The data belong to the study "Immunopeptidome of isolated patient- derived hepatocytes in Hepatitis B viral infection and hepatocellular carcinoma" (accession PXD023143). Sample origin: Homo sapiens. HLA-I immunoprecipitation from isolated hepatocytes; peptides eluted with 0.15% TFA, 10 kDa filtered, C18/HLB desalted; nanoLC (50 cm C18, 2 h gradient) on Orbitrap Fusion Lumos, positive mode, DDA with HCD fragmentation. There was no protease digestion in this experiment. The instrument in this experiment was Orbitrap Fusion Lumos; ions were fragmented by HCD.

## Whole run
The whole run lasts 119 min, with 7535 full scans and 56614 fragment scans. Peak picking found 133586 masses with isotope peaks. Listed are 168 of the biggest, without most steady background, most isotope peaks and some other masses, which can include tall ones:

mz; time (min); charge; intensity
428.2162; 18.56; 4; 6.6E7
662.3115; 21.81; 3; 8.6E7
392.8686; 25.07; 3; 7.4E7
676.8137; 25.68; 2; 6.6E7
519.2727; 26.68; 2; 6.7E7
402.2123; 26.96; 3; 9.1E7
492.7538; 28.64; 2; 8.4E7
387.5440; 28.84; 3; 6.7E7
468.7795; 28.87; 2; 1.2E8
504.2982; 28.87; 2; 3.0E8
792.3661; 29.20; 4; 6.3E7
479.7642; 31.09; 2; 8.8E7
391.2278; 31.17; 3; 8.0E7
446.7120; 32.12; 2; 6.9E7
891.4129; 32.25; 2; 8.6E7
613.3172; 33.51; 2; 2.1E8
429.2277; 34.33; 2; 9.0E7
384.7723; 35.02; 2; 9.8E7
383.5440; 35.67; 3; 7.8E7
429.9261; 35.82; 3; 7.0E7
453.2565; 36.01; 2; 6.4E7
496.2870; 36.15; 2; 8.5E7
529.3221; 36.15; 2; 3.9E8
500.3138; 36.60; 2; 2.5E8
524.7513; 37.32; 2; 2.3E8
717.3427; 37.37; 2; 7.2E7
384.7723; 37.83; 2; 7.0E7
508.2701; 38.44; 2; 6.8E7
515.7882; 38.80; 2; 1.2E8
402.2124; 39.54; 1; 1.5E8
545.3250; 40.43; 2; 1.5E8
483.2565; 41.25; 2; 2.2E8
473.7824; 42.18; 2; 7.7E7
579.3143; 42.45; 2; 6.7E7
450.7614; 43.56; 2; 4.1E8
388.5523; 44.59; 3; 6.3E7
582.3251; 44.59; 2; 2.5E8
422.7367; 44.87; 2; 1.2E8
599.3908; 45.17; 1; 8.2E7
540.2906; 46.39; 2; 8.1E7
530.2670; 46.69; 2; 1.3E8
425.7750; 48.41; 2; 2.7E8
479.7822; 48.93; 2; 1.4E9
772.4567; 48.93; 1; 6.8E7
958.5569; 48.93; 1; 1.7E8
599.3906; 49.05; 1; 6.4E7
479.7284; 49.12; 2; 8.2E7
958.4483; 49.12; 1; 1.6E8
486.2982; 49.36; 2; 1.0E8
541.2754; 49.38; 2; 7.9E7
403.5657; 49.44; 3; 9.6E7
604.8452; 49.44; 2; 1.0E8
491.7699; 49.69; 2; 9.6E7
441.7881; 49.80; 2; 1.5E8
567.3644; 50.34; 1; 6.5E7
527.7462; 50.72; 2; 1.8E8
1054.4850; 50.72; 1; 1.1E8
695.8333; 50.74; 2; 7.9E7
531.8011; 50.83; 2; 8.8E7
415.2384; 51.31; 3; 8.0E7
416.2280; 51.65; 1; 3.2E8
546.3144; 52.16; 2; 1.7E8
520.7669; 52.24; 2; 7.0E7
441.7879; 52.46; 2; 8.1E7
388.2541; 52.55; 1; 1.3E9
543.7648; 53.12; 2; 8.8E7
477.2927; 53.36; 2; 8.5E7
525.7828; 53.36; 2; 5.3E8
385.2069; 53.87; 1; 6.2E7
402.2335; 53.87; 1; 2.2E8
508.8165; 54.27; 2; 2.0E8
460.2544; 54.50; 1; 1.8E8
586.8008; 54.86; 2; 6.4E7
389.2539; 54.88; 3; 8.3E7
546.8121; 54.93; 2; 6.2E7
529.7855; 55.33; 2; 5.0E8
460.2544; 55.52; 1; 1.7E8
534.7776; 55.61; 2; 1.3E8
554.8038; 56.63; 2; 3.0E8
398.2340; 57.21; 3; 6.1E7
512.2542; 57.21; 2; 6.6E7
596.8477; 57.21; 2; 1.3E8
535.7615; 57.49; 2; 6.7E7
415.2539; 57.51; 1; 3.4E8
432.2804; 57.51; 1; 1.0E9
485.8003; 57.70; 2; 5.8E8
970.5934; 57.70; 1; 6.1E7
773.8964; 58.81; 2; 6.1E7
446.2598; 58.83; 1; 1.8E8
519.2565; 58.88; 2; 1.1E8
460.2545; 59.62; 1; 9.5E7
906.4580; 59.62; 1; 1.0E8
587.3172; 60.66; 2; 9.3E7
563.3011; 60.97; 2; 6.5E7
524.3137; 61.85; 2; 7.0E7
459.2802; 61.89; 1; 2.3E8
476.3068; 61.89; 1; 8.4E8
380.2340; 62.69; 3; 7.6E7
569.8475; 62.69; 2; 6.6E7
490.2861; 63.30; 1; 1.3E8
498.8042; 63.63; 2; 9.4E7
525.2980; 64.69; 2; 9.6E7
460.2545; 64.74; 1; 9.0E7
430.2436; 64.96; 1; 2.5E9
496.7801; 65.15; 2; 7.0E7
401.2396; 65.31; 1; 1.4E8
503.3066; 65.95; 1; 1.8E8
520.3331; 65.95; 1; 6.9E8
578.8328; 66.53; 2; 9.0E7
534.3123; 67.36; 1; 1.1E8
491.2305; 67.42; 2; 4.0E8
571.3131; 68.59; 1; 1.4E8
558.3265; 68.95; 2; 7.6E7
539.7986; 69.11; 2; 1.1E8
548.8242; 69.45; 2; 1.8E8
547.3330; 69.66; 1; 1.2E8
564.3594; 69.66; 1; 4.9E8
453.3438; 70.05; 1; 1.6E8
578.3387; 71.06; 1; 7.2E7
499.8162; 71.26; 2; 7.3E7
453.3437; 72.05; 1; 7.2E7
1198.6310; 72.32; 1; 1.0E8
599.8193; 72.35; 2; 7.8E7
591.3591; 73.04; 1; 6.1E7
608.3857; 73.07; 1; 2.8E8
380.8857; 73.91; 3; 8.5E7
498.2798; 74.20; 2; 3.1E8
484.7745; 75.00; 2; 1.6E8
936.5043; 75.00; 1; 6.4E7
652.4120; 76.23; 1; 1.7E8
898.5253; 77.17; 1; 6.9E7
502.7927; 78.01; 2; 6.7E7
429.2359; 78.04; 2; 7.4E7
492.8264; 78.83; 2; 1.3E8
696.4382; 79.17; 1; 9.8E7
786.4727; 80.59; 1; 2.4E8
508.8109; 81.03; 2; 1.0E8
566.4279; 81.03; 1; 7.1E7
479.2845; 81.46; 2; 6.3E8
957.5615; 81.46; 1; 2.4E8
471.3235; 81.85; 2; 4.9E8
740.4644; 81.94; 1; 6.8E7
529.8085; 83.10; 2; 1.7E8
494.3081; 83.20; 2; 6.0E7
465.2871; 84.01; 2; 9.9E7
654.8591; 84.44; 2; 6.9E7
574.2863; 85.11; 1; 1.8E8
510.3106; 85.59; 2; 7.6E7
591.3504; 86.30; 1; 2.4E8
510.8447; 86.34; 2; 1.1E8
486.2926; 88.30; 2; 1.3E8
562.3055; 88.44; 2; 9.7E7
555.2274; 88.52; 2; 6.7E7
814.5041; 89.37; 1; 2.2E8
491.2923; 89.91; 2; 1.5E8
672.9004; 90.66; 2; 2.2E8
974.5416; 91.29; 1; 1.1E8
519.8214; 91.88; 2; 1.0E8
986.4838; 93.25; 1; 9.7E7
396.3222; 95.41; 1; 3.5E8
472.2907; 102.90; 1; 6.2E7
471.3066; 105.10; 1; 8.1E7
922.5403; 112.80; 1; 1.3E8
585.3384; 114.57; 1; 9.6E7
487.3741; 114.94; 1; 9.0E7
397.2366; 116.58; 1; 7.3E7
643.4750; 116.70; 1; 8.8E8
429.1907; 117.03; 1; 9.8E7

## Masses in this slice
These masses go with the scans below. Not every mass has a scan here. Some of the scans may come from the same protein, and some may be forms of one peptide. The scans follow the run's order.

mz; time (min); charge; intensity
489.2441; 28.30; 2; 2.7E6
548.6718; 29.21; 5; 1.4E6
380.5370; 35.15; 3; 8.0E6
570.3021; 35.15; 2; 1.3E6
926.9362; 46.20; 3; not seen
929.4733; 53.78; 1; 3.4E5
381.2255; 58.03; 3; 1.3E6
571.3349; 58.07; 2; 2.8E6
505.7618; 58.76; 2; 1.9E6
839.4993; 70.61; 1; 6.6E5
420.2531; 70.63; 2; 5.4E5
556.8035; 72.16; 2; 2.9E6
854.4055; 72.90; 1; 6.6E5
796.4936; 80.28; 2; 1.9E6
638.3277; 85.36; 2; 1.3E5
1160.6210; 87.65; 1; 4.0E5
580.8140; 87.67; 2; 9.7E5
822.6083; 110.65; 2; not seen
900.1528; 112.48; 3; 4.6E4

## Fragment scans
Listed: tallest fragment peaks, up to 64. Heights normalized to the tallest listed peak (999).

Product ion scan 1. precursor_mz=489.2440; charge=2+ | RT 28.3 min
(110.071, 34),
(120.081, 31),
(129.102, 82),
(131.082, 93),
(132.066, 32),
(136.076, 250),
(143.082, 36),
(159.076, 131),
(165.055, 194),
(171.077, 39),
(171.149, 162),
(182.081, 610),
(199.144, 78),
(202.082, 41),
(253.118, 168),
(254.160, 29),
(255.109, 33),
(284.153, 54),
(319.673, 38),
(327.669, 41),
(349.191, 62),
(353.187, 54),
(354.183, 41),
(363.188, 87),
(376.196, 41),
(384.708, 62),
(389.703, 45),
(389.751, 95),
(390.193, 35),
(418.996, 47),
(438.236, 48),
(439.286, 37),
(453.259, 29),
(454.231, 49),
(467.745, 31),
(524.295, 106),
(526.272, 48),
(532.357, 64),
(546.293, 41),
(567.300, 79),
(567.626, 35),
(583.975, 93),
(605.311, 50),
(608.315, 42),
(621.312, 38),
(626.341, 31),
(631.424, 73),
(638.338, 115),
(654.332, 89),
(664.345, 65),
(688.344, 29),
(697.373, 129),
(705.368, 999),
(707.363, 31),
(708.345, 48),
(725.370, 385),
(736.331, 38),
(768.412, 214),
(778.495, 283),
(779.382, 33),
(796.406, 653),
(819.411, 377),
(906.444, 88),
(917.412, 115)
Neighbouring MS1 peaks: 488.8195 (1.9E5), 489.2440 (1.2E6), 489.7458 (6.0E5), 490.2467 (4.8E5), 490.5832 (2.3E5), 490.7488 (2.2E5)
What each peak is:
ion	m/z
y1	182.081
y2	253.118
y5	608.315
y6	705.368
y6^2	353.187
y7	819.411
y8	906.444
b2	159.076
b5	526.272
b6	654.332
b6^2	327.669
b7	725.370
b7^2	363.188
b8	796.406
y6-NH3	688.344
b3-H2O	255.109
b7-H2O	707.363
b7-NH3	708.345
b7-H2O^2	354.183
b8-NH3	779.382
b8-H2O^2	389.703
b8-NH3^2	390.193
a2	131.082
a6	626.341
a7	697.373
a8	768.412
int(AA)	143.082
int(SN)	202.082
int(PR)	254.160
int(PRQA)	453.259
int(PRQAA)	524.295
imm(Y)	136.076
Best hit: ASNPRQAAY
Est. probability: 0.99
From: 5'-3' exoribonuclease 2 (XRN2, Q9H0D6)

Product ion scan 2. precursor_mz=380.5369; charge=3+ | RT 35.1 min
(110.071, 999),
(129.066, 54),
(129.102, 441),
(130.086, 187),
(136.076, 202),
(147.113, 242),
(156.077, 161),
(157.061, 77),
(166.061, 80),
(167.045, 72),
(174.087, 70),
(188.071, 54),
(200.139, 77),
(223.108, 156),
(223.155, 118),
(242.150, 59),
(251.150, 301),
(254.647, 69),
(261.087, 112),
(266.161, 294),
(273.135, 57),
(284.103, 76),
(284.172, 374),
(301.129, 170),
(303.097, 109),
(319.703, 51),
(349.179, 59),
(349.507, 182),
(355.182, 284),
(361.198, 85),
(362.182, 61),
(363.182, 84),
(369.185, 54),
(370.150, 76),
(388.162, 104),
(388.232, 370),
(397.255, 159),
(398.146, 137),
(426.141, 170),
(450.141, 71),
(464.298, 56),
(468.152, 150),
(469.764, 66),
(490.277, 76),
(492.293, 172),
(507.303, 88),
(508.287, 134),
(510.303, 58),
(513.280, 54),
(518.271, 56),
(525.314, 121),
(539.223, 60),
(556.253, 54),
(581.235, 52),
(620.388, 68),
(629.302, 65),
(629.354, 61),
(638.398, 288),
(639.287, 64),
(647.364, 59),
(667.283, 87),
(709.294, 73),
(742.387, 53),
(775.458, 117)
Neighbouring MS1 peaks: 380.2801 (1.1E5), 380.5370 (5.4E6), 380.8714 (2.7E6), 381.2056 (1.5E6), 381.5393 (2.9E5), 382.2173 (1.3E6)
What each peak is:
ion	m/z
y1	147.113
y2	284.172
y3	397.255
y4	525.314
y5	638.398
y5^2	319.703
y6	775.458
y6^2	388.232
y7^2	469.764
y8^2	513.280
y1-H2O	129.102
y1-NH3	130.086
y2-H2O	266.161
y4-H2O	507.303
y4-NH3	508.287
y4-NH3^2	254.647
a2	174.087
int(HL-CO)	223.155
int(LQ)	242.150
int(HL)	251.150
int(YH-CO)	273.135
int(YH)	301.129
int(SYH-H2O)	370.150
int(SYH)	388.162
int(HLQI)	492.293
imm(H)	110.071
imm(Y)	136.076
Best hit: NSYHLQIHK
Est. probability: 0.99
From: Fibroblast growth factor 23 (FGF23, Q9GZV9)

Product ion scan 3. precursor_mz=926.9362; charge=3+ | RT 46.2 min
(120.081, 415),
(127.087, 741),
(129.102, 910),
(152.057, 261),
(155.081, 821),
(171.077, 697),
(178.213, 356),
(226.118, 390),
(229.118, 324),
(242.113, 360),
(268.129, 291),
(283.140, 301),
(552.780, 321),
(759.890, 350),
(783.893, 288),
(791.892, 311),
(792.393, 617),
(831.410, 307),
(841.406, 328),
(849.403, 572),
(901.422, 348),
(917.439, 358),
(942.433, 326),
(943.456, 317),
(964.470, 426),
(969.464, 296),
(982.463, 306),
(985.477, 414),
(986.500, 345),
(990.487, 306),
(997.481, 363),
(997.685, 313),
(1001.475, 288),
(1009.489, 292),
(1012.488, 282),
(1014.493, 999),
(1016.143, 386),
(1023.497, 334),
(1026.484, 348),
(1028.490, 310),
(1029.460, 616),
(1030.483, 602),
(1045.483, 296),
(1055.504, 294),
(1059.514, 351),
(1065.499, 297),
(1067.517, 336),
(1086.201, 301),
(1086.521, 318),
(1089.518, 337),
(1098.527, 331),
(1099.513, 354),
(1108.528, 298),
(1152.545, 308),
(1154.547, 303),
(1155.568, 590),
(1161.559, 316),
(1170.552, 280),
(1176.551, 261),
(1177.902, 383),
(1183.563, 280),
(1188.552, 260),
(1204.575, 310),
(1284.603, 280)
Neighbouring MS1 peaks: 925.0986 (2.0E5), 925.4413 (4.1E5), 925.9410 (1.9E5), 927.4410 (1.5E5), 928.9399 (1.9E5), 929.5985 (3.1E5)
What each peak is: no assignments
Best hit: not identified

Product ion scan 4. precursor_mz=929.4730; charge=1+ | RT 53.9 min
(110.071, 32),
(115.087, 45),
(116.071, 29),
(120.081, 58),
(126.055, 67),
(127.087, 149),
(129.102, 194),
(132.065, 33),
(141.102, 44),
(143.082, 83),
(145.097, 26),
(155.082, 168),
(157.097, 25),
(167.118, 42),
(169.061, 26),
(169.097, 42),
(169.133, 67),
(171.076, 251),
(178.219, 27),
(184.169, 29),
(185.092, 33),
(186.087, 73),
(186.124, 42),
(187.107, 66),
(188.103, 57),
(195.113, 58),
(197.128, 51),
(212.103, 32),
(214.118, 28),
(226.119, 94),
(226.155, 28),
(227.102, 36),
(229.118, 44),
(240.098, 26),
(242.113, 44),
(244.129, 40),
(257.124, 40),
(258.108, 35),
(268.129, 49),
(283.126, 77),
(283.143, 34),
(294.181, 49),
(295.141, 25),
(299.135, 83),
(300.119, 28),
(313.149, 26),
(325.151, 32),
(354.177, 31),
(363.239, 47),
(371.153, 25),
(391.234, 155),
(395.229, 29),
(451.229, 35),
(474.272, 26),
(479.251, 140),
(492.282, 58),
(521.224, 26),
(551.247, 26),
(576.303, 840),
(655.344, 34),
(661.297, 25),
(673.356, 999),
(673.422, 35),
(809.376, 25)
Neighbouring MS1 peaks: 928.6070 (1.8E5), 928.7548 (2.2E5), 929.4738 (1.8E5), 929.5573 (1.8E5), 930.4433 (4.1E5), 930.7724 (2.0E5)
What each peak is:
ion	m/z
y2	283.126
y4	479.251
y5	576.303
y6	673.356
b2	186.087
b3	257.124
b4	354.177
b5	451.229
y6-H2O	655.344
int(AA-CO)	115.087
int(AP-CO)	141.102
int(AA)	143.082
int(PP-CO)	167.118
int(AP)	169.097
int(PV-CO)	169.133
int(PP)	195.113
int(PV)	197.128
int(PPV)	294.181
int(PPPV)	391.234
int(PPVT)	395.229
int(PPPVT)	492.282
Best hit: NAAPPPVTY
Est. probability: 0.99
From: 5'-3' exoribonuclease 2 (XRN2, Q9H0D6)

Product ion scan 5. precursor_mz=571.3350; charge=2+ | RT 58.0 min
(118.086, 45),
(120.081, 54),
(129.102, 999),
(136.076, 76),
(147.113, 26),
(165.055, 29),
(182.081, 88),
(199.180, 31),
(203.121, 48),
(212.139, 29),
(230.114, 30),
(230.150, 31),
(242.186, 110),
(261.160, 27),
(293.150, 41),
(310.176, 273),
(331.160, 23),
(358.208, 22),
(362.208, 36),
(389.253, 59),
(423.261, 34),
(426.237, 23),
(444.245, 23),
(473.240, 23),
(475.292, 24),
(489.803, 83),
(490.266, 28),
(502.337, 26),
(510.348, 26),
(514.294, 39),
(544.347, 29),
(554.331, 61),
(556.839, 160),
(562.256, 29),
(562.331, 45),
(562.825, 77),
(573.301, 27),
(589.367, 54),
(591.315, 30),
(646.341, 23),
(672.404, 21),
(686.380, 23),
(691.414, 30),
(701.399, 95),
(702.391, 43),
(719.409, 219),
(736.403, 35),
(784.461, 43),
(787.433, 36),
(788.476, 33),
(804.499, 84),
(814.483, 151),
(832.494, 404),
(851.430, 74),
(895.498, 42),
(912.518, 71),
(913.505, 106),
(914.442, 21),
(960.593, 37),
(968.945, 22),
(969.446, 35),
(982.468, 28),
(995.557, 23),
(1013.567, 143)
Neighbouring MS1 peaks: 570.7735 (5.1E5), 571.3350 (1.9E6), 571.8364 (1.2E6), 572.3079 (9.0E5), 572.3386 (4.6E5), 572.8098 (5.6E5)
What each peak is:
ion	m/z
y1	182.081
y2	310.176
y3	423.261
y6	784.461
y7	912.518
y8	1013.567
b2	230.150
b3	358.208
b6	719.409
b7	832.494
b8	960.593
y2-NH3	293.150
y7-NH3	895.498
y8-H2O	995.557
b2-H2O	212.139
b5-H2O	554.331
b6-H2O	701.399
b7-H2O	814.483
a6	691.414
a7	804.499
parent-H2O^2	562.331
parent-NH3^2	562.825
int(TQ)	230.114
int(LK)	242.186
int(IF)	261.160
int(TQT)	331.160
int(TIF)	362.208
int(FLK)	389.253
int(TQTI)	444.245
int(TIFL)	475.292
int(QTIF)	490.266
int(IFLK)	502.337
imm(F)	120.081
imm(Y)	136.076
Best hit: KTQTIFLKY
Est. probability: 0.99
From: Myoferlin (MYOF, Q9NZM1)

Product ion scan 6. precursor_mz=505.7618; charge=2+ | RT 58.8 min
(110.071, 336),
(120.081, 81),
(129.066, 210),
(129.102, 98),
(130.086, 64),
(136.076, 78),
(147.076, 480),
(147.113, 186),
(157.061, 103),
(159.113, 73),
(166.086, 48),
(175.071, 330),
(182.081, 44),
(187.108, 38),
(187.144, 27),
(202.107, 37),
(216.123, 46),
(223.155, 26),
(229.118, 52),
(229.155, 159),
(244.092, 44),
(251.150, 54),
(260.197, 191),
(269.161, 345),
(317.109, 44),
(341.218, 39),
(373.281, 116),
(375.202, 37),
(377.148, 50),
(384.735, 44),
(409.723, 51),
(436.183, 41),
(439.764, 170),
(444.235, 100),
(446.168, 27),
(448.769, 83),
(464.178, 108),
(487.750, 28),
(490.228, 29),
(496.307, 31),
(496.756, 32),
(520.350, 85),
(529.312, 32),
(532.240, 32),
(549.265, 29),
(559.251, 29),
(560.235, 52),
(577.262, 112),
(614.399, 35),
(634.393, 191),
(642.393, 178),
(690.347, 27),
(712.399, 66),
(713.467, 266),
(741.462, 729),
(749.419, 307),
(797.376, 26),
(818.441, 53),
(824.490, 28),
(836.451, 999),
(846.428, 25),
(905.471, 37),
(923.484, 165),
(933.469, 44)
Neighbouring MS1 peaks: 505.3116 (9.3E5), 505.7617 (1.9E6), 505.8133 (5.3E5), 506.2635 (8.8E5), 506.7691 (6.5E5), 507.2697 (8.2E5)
What each peak is:
ion	m/z
y1	147.113
y2	260.197
y3	373.281
y4	520.350
y5	634.393
y6	749.419
y7	836.451
y8	923.484
b2	175.071
y1-H2O	129.102
y1-NH3	130.086
y7-H2O	818.441
y7-H2O^2	409.723
y8-H2O	905.471
b2-H2O	157.061
b3-H2O	244.092
a2	147.076
parent-H2O^2	496.756
int(SDN)	317.109
int(NFL)	375.202
int(DNF)	377.148
int(SDNF)	464.178
int(DNFL)	490.228
imm(F)	120.081
Best hit: SSSDNFLLK
Est. probability: 0.99
From: Adhesion G protein-coupled receptor L4 (ADGRL4, Q9HBW9)

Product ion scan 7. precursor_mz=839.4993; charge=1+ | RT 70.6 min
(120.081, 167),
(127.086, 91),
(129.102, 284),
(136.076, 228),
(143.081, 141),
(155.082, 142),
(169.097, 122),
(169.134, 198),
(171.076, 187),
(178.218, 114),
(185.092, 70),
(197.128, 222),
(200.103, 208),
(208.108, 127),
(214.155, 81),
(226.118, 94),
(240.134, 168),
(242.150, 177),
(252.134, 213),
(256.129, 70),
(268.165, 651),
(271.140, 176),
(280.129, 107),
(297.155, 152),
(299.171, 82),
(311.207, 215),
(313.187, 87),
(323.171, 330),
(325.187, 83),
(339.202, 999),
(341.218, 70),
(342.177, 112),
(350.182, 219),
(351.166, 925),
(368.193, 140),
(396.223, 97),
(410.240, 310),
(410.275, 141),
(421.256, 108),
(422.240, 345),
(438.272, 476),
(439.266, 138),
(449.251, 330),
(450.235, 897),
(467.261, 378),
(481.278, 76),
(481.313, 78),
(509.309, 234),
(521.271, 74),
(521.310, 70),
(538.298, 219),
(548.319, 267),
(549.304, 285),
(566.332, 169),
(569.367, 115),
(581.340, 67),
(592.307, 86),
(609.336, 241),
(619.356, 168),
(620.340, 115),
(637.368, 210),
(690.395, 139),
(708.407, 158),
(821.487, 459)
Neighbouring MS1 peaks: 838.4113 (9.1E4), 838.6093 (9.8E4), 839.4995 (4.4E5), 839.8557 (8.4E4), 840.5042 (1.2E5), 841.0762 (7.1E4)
What each peak is:
ion	m/z
y6	569.367
b2	200.103
b3	271.140
b4	368.193
b5	467.261
b6	538.298
b7	609.336
b8	708.407
b4-H2O	350.182
b4-NH3	351.166
b5-H2O	449.251
b5-NH3	450.235
b6-NH3	521.271
b7-NH3	592.307
b8-H2O	690.395
a5	439.266
a7	581.340
parent-H2O	821.487
int(VAA)	242.150
int(APV)	268.165
int(QAP)	297.155
int(APVA)	339.202
int(VAAV)	341.218
int(QAPV)	396.223
int(PVAAV)	438.272
Best hit: AQAPVAAVL
Est. probability: 0.98
From: TBC1 domain family member 10B (TBC1D10B, Q4KMP7)

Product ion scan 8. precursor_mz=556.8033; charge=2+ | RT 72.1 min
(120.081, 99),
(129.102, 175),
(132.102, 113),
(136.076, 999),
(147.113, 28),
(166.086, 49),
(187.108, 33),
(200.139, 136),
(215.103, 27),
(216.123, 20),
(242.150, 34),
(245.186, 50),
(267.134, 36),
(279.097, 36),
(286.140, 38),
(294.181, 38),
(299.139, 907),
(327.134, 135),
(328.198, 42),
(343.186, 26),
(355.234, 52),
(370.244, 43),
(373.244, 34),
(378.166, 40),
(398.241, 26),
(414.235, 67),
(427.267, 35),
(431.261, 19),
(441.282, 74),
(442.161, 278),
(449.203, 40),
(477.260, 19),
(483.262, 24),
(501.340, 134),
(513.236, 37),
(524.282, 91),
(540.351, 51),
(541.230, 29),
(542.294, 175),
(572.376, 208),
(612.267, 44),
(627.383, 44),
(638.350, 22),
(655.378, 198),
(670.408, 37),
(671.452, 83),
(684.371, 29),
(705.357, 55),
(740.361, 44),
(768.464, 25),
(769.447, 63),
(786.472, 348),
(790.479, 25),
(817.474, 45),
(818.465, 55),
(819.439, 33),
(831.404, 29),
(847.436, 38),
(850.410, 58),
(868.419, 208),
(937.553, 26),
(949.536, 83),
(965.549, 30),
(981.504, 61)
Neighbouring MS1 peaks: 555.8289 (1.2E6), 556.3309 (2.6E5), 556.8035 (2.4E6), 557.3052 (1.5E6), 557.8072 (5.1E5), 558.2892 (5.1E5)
What each peak is:
ion	m/z
y1	132.102
y2	245.186
y3	373.244
y4	501.340
y5	572.376
y7	786.472
y8	949.536
b2	327.134
b3	442.161
b4	541.230
b5	612.267
b6	740.361
b7	868.419
b8	981.504
y3-H2O	355.234
y7-H2O	768.464
y7-NH3	769.447
b7-H2O	850.410
a2	299.139
a4	513.236
int(DV-CO)	187.108
int(AK)	200.139
int(DV)	215.103
int(QL)	242.150
int(YD)	279.097
int(DVA)	286.140
int(AKQ)	328.198
int(KQL)	370.244
int(YDV)	378.166
int(DVAK)	414.235
int(VAKQ)	427.267
int(AKQL)	441.282
int(YDVA)	449.203
imm(Y)	136.076
Best hit: YYDVAKQLL
Est. probability: 0.99
From: Ankyrin repeat domain-containing protein 11 (ANKRD11, Q6UB99)

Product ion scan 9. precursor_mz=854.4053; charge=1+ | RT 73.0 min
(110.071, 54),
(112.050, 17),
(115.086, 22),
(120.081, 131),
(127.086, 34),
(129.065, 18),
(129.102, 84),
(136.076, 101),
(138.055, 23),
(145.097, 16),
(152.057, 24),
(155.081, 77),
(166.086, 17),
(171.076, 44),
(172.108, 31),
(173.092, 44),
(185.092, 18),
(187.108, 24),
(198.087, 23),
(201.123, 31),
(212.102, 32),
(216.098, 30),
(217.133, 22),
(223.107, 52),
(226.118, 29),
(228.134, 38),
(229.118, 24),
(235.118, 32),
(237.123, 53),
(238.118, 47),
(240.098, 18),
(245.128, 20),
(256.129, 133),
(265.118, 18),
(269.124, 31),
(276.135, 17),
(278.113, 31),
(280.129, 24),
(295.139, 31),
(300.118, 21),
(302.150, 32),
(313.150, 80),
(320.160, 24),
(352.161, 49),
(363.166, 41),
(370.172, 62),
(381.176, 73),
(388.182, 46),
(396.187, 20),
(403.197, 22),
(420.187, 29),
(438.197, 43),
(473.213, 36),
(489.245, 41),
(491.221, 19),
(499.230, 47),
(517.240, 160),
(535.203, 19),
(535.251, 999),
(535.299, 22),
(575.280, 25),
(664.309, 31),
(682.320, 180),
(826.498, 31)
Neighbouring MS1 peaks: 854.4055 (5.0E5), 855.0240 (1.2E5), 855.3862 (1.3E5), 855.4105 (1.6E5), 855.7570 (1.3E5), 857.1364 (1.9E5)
What each peak is:
ion	m/z
y1	166.086
y2	223.107
y3	280.129
y4	381.176
y5	438.197
y6	535.251
y7	682.320
b2	173.092
b3	320.160
b6	575.280
y4-H2O	363.166
y5-H2O	420.187
y6-H2O	517.240
y7-H2O	664.309
a2	145.097
int(PG-CO)	127.086
int(PG)	155.081
int(GTG-H2O)	198.087
int(GTG)	216.098
int(FP-CO)	217.133
int(PGT-H2O)	238.118
int(FP)	245.128
int(PGT)	256.129
int(FPG)	302.150
int(PGTG)	313.150
int(PGTGG)	370.172
int(FPGT)	403.197
imm(F)	120.081
Best hit: TAFPGTGGF
Est. probability: 0.99
From: RNA-binding protein 14 (RBM14, Q96PK6)

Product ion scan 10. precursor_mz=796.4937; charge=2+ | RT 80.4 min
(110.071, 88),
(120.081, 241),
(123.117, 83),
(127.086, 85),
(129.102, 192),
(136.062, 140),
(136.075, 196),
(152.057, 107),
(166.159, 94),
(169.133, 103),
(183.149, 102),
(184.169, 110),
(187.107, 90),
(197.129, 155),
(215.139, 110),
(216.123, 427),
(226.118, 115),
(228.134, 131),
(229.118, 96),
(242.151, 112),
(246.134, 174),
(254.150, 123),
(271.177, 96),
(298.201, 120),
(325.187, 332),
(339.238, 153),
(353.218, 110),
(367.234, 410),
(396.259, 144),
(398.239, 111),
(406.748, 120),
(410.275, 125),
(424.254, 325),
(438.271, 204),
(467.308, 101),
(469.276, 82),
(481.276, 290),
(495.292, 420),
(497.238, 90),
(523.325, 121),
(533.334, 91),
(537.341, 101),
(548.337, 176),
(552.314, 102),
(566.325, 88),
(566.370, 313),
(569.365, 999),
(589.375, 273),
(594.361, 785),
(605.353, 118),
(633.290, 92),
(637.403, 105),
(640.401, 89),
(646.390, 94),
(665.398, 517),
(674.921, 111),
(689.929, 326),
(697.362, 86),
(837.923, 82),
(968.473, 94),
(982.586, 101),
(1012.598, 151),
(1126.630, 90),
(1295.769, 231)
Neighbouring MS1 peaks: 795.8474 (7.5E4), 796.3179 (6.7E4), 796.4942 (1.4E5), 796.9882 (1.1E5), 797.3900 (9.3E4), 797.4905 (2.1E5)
What each peak is:
ion	m/z
b2	197.129
b3	254.150
b4	325.187
b5	424.254
b6	495.292
b7	552.314
b8	665.398
a2	169.133
a5	396.259
a8	637.403
Best hit: PVGAVAGIVTGVLVGVAL
Est. probability: 0.80
From: Cell adhesion molecule CEACAM3 (CEACAM3, P40198) (or a close relative), if the peptide is right

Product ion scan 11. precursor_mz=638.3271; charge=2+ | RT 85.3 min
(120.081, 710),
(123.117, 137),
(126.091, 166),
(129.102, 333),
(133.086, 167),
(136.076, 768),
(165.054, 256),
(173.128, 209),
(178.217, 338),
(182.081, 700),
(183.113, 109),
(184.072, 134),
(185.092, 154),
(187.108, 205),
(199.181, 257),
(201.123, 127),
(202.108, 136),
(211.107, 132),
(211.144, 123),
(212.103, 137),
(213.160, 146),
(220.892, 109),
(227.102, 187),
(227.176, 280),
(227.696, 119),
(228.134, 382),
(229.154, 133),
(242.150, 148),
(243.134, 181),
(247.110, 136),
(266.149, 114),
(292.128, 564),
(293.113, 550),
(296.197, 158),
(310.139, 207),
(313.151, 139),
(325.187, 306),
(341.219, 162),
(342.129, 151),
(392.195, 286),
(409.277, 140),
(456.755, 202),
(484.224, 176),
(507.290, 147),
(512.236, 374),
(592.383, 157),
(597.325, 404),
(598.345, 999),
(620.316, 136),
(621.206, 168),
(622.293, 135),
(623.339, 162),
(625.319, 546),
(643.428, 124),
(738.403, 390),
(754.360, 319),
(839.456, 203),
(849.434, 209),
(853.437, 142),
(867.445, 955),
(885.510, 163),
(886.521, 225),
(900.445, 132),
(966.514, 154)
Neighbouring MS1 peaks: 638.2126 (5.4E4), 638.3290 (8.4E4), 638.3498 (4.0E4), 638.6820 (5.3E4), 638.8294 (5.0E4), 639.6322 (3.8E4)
What each peak is:
ion	m/z
y1	182.081
y2	310.139
b2	211.144
b5	512.236
b6	625.319
b7	738.403
b8	867.445
b9	966.514
y2-H2O	292.128
y2-NH3	293.113
b8-H2O	849.434
a6	597.325
a8	839.456
int(PED)	342.129
imm(Y)	136.076
Best hit: LPEDGLLEVQY
Est. probability: 0.99
From: Nucleoside diphosphate kinase homolog 7 (NME7, Q9Y5B8)

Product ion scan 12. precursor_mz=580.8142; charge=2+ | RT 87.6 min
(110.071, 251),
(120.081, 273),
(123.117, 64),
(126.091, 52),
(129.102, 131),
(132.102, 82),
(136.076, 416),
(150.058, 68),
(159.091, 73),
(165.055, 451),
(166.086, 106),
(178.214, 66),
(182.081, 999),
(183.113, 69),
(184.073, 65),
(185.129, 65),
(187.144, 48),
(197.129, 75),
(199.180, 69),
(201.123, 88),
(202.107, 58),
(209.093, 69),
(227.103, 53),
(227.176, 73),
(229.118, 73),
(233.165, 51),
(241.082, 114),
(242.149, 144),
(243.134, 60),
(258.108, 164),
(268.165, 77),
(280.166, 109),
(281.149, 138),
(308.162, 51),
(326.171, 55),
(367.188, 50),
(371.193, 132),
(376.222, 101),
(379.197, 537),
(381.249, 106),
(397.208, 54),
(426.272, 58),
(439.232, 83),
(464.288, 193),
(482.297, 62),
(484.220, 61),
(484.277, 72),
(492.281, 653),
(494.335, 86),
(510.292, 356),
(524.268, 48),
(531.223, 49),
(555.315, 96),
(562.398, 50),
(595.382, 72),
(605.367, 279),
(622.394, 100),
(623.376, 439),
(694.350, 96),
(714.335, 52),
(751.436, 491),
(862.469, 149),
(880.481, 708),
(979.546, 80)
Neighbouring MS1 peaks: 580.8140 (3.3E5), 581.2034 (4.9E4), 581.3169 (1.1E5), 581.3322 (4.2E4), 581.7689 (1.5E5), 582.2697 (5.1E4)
What each peak is:
ion	m/z
y1	182.081
y2	281.149
b2	227.103
b3	326.171
b4	397.208
b5	510.292
b6	623.376
b7	751.436
b8	880.481
b9	979.546
b2-H2O	209.093
b3-H2O	308.162
b4-H2O	379.197
b5-H2O	492.281
b6-H2O	605.367
b8-H2O	862.469
a5	482.297
a6	595.382
int(AL)	185.129
int(PV)	197.129
int(LL-CO)	199.180
int(EV-CO)	201.123
int(LL)	227.176
int(EV)	229.118
int(LQ)	242.149
int(QE)	258.108
int(PVA)	268.165
int(LQE)	371.193
int(PVAL)	381.249
int(ALLQ)	426.272
int(LLQE)	484.277
int(PVALL)	494.335
int(PVALLQ)	622.394
imm(Y)	136.076
Best hit: EPVALLQEVY
Est. probability: 0.99
From: Adhesion G protein-coupled receptor L4 (ADGRL4, Q9HBW9)

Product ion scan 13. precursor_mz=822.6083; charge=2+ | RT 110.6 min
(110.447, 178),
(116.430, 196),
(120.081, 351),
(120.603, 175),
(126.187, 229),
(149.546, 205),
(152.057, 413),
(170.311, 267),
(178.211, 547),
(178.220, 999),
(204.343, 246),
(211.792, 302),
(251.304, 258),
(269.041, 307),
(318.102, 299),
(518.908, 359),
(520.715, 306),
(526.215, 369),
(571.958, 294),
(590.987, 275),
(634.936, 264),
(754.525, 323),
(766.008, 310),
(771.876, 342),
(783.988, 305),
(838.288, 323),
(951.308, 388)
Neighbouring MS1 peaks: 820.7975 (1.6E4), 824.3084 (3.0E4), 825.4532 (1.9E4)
What each peak is: no assignments
Best hit: none found

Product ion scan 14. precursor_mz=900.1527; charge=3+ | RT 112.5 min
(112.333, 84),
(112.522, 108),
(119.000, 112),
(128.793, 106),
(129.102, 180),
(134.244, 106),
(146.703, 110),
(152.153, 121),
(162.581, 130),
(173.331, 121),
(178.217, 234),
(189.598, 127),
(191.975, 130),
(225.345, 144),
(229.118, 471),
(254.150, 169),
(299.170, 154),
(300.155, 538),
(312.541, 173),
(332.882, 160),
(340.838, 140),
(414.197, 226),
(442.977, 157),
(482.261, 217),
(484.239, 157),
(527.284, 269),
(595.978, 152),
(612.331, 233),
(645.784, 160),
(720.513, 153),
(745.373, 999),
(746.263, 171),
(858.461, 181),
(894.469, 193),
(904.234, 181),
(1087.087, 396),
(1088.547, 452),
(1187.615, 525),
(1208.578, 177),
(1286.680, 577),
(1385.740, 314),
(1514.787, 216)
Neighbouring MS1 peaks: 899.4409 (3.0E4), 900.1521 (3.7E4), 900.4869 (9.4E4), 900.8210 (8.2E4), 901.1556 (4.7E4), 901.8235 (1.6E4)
What each peak is: no assignments
Best hit: no confident match

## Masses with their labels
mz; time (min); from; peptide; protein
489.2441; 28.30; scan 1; ASNPRQAAY; XRN2
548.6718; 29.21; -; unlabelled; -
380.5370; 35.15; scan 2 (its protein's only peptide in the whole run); NSYHLQIHK; FGF23 (rests on one peptide)
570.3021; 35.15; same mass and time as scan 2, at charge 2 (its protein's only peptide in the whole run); NSYHLQIHK; FGF23 (rests on one peptide)
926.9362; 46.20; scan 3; unlabelled; -
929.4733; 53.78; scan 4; NAAPPPVTY; XRN2
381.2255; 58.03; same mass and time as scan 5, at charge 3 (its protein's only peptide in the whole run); KTQTIFLKY; MYOF (rests on one peptide)
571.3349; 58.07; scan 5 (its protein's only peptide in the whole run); KTQTIFLKY; MYOF (rests on one peptide)
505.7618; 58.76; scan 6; SSSDNFLLK; ADGRL4
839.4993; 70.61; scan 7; AQAPVAAVL; TBC1D10B
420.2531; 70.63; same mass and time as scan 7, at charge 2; AQAPVAAVL; TBC1D10B
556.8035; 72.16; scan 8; YYDVAKQLL; ANKRD11
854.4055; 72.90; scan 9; TAFPGTGGF; RBM14
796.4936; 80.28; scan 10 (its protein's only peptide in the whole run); PVGAVAGIVTGVLVGVAL (uncertain); CEACAM3 (or a close relative), if the peptide is right (rests on one peptide)
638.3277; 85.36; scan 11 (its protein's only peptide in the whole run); LPEDGLLEVQY; NME7 (rests on one peptide)
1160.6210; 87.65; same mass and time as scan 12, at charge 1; EPVALLQEVY; ADGRL4
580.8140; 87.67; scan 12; EPVALLQEVY; ADGRL4
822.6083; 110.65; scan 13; unlabelled; -
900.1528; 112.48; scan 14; unlabelled; -

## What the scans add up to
- Scans 1 and 4: 2 peptides of 5'-3' exoribonuclease 2 (XRN2, Q9H0D6). These scans cover residues 454-462 and 833-841 of its 950 residues.
- Scans 6 and 12: 2 peptides of Adhesion G protein-coupled receptor L4 (ADGRL4, Q9HBW9). These scans cover residues 138-147 and 310-318 of its 690 residues.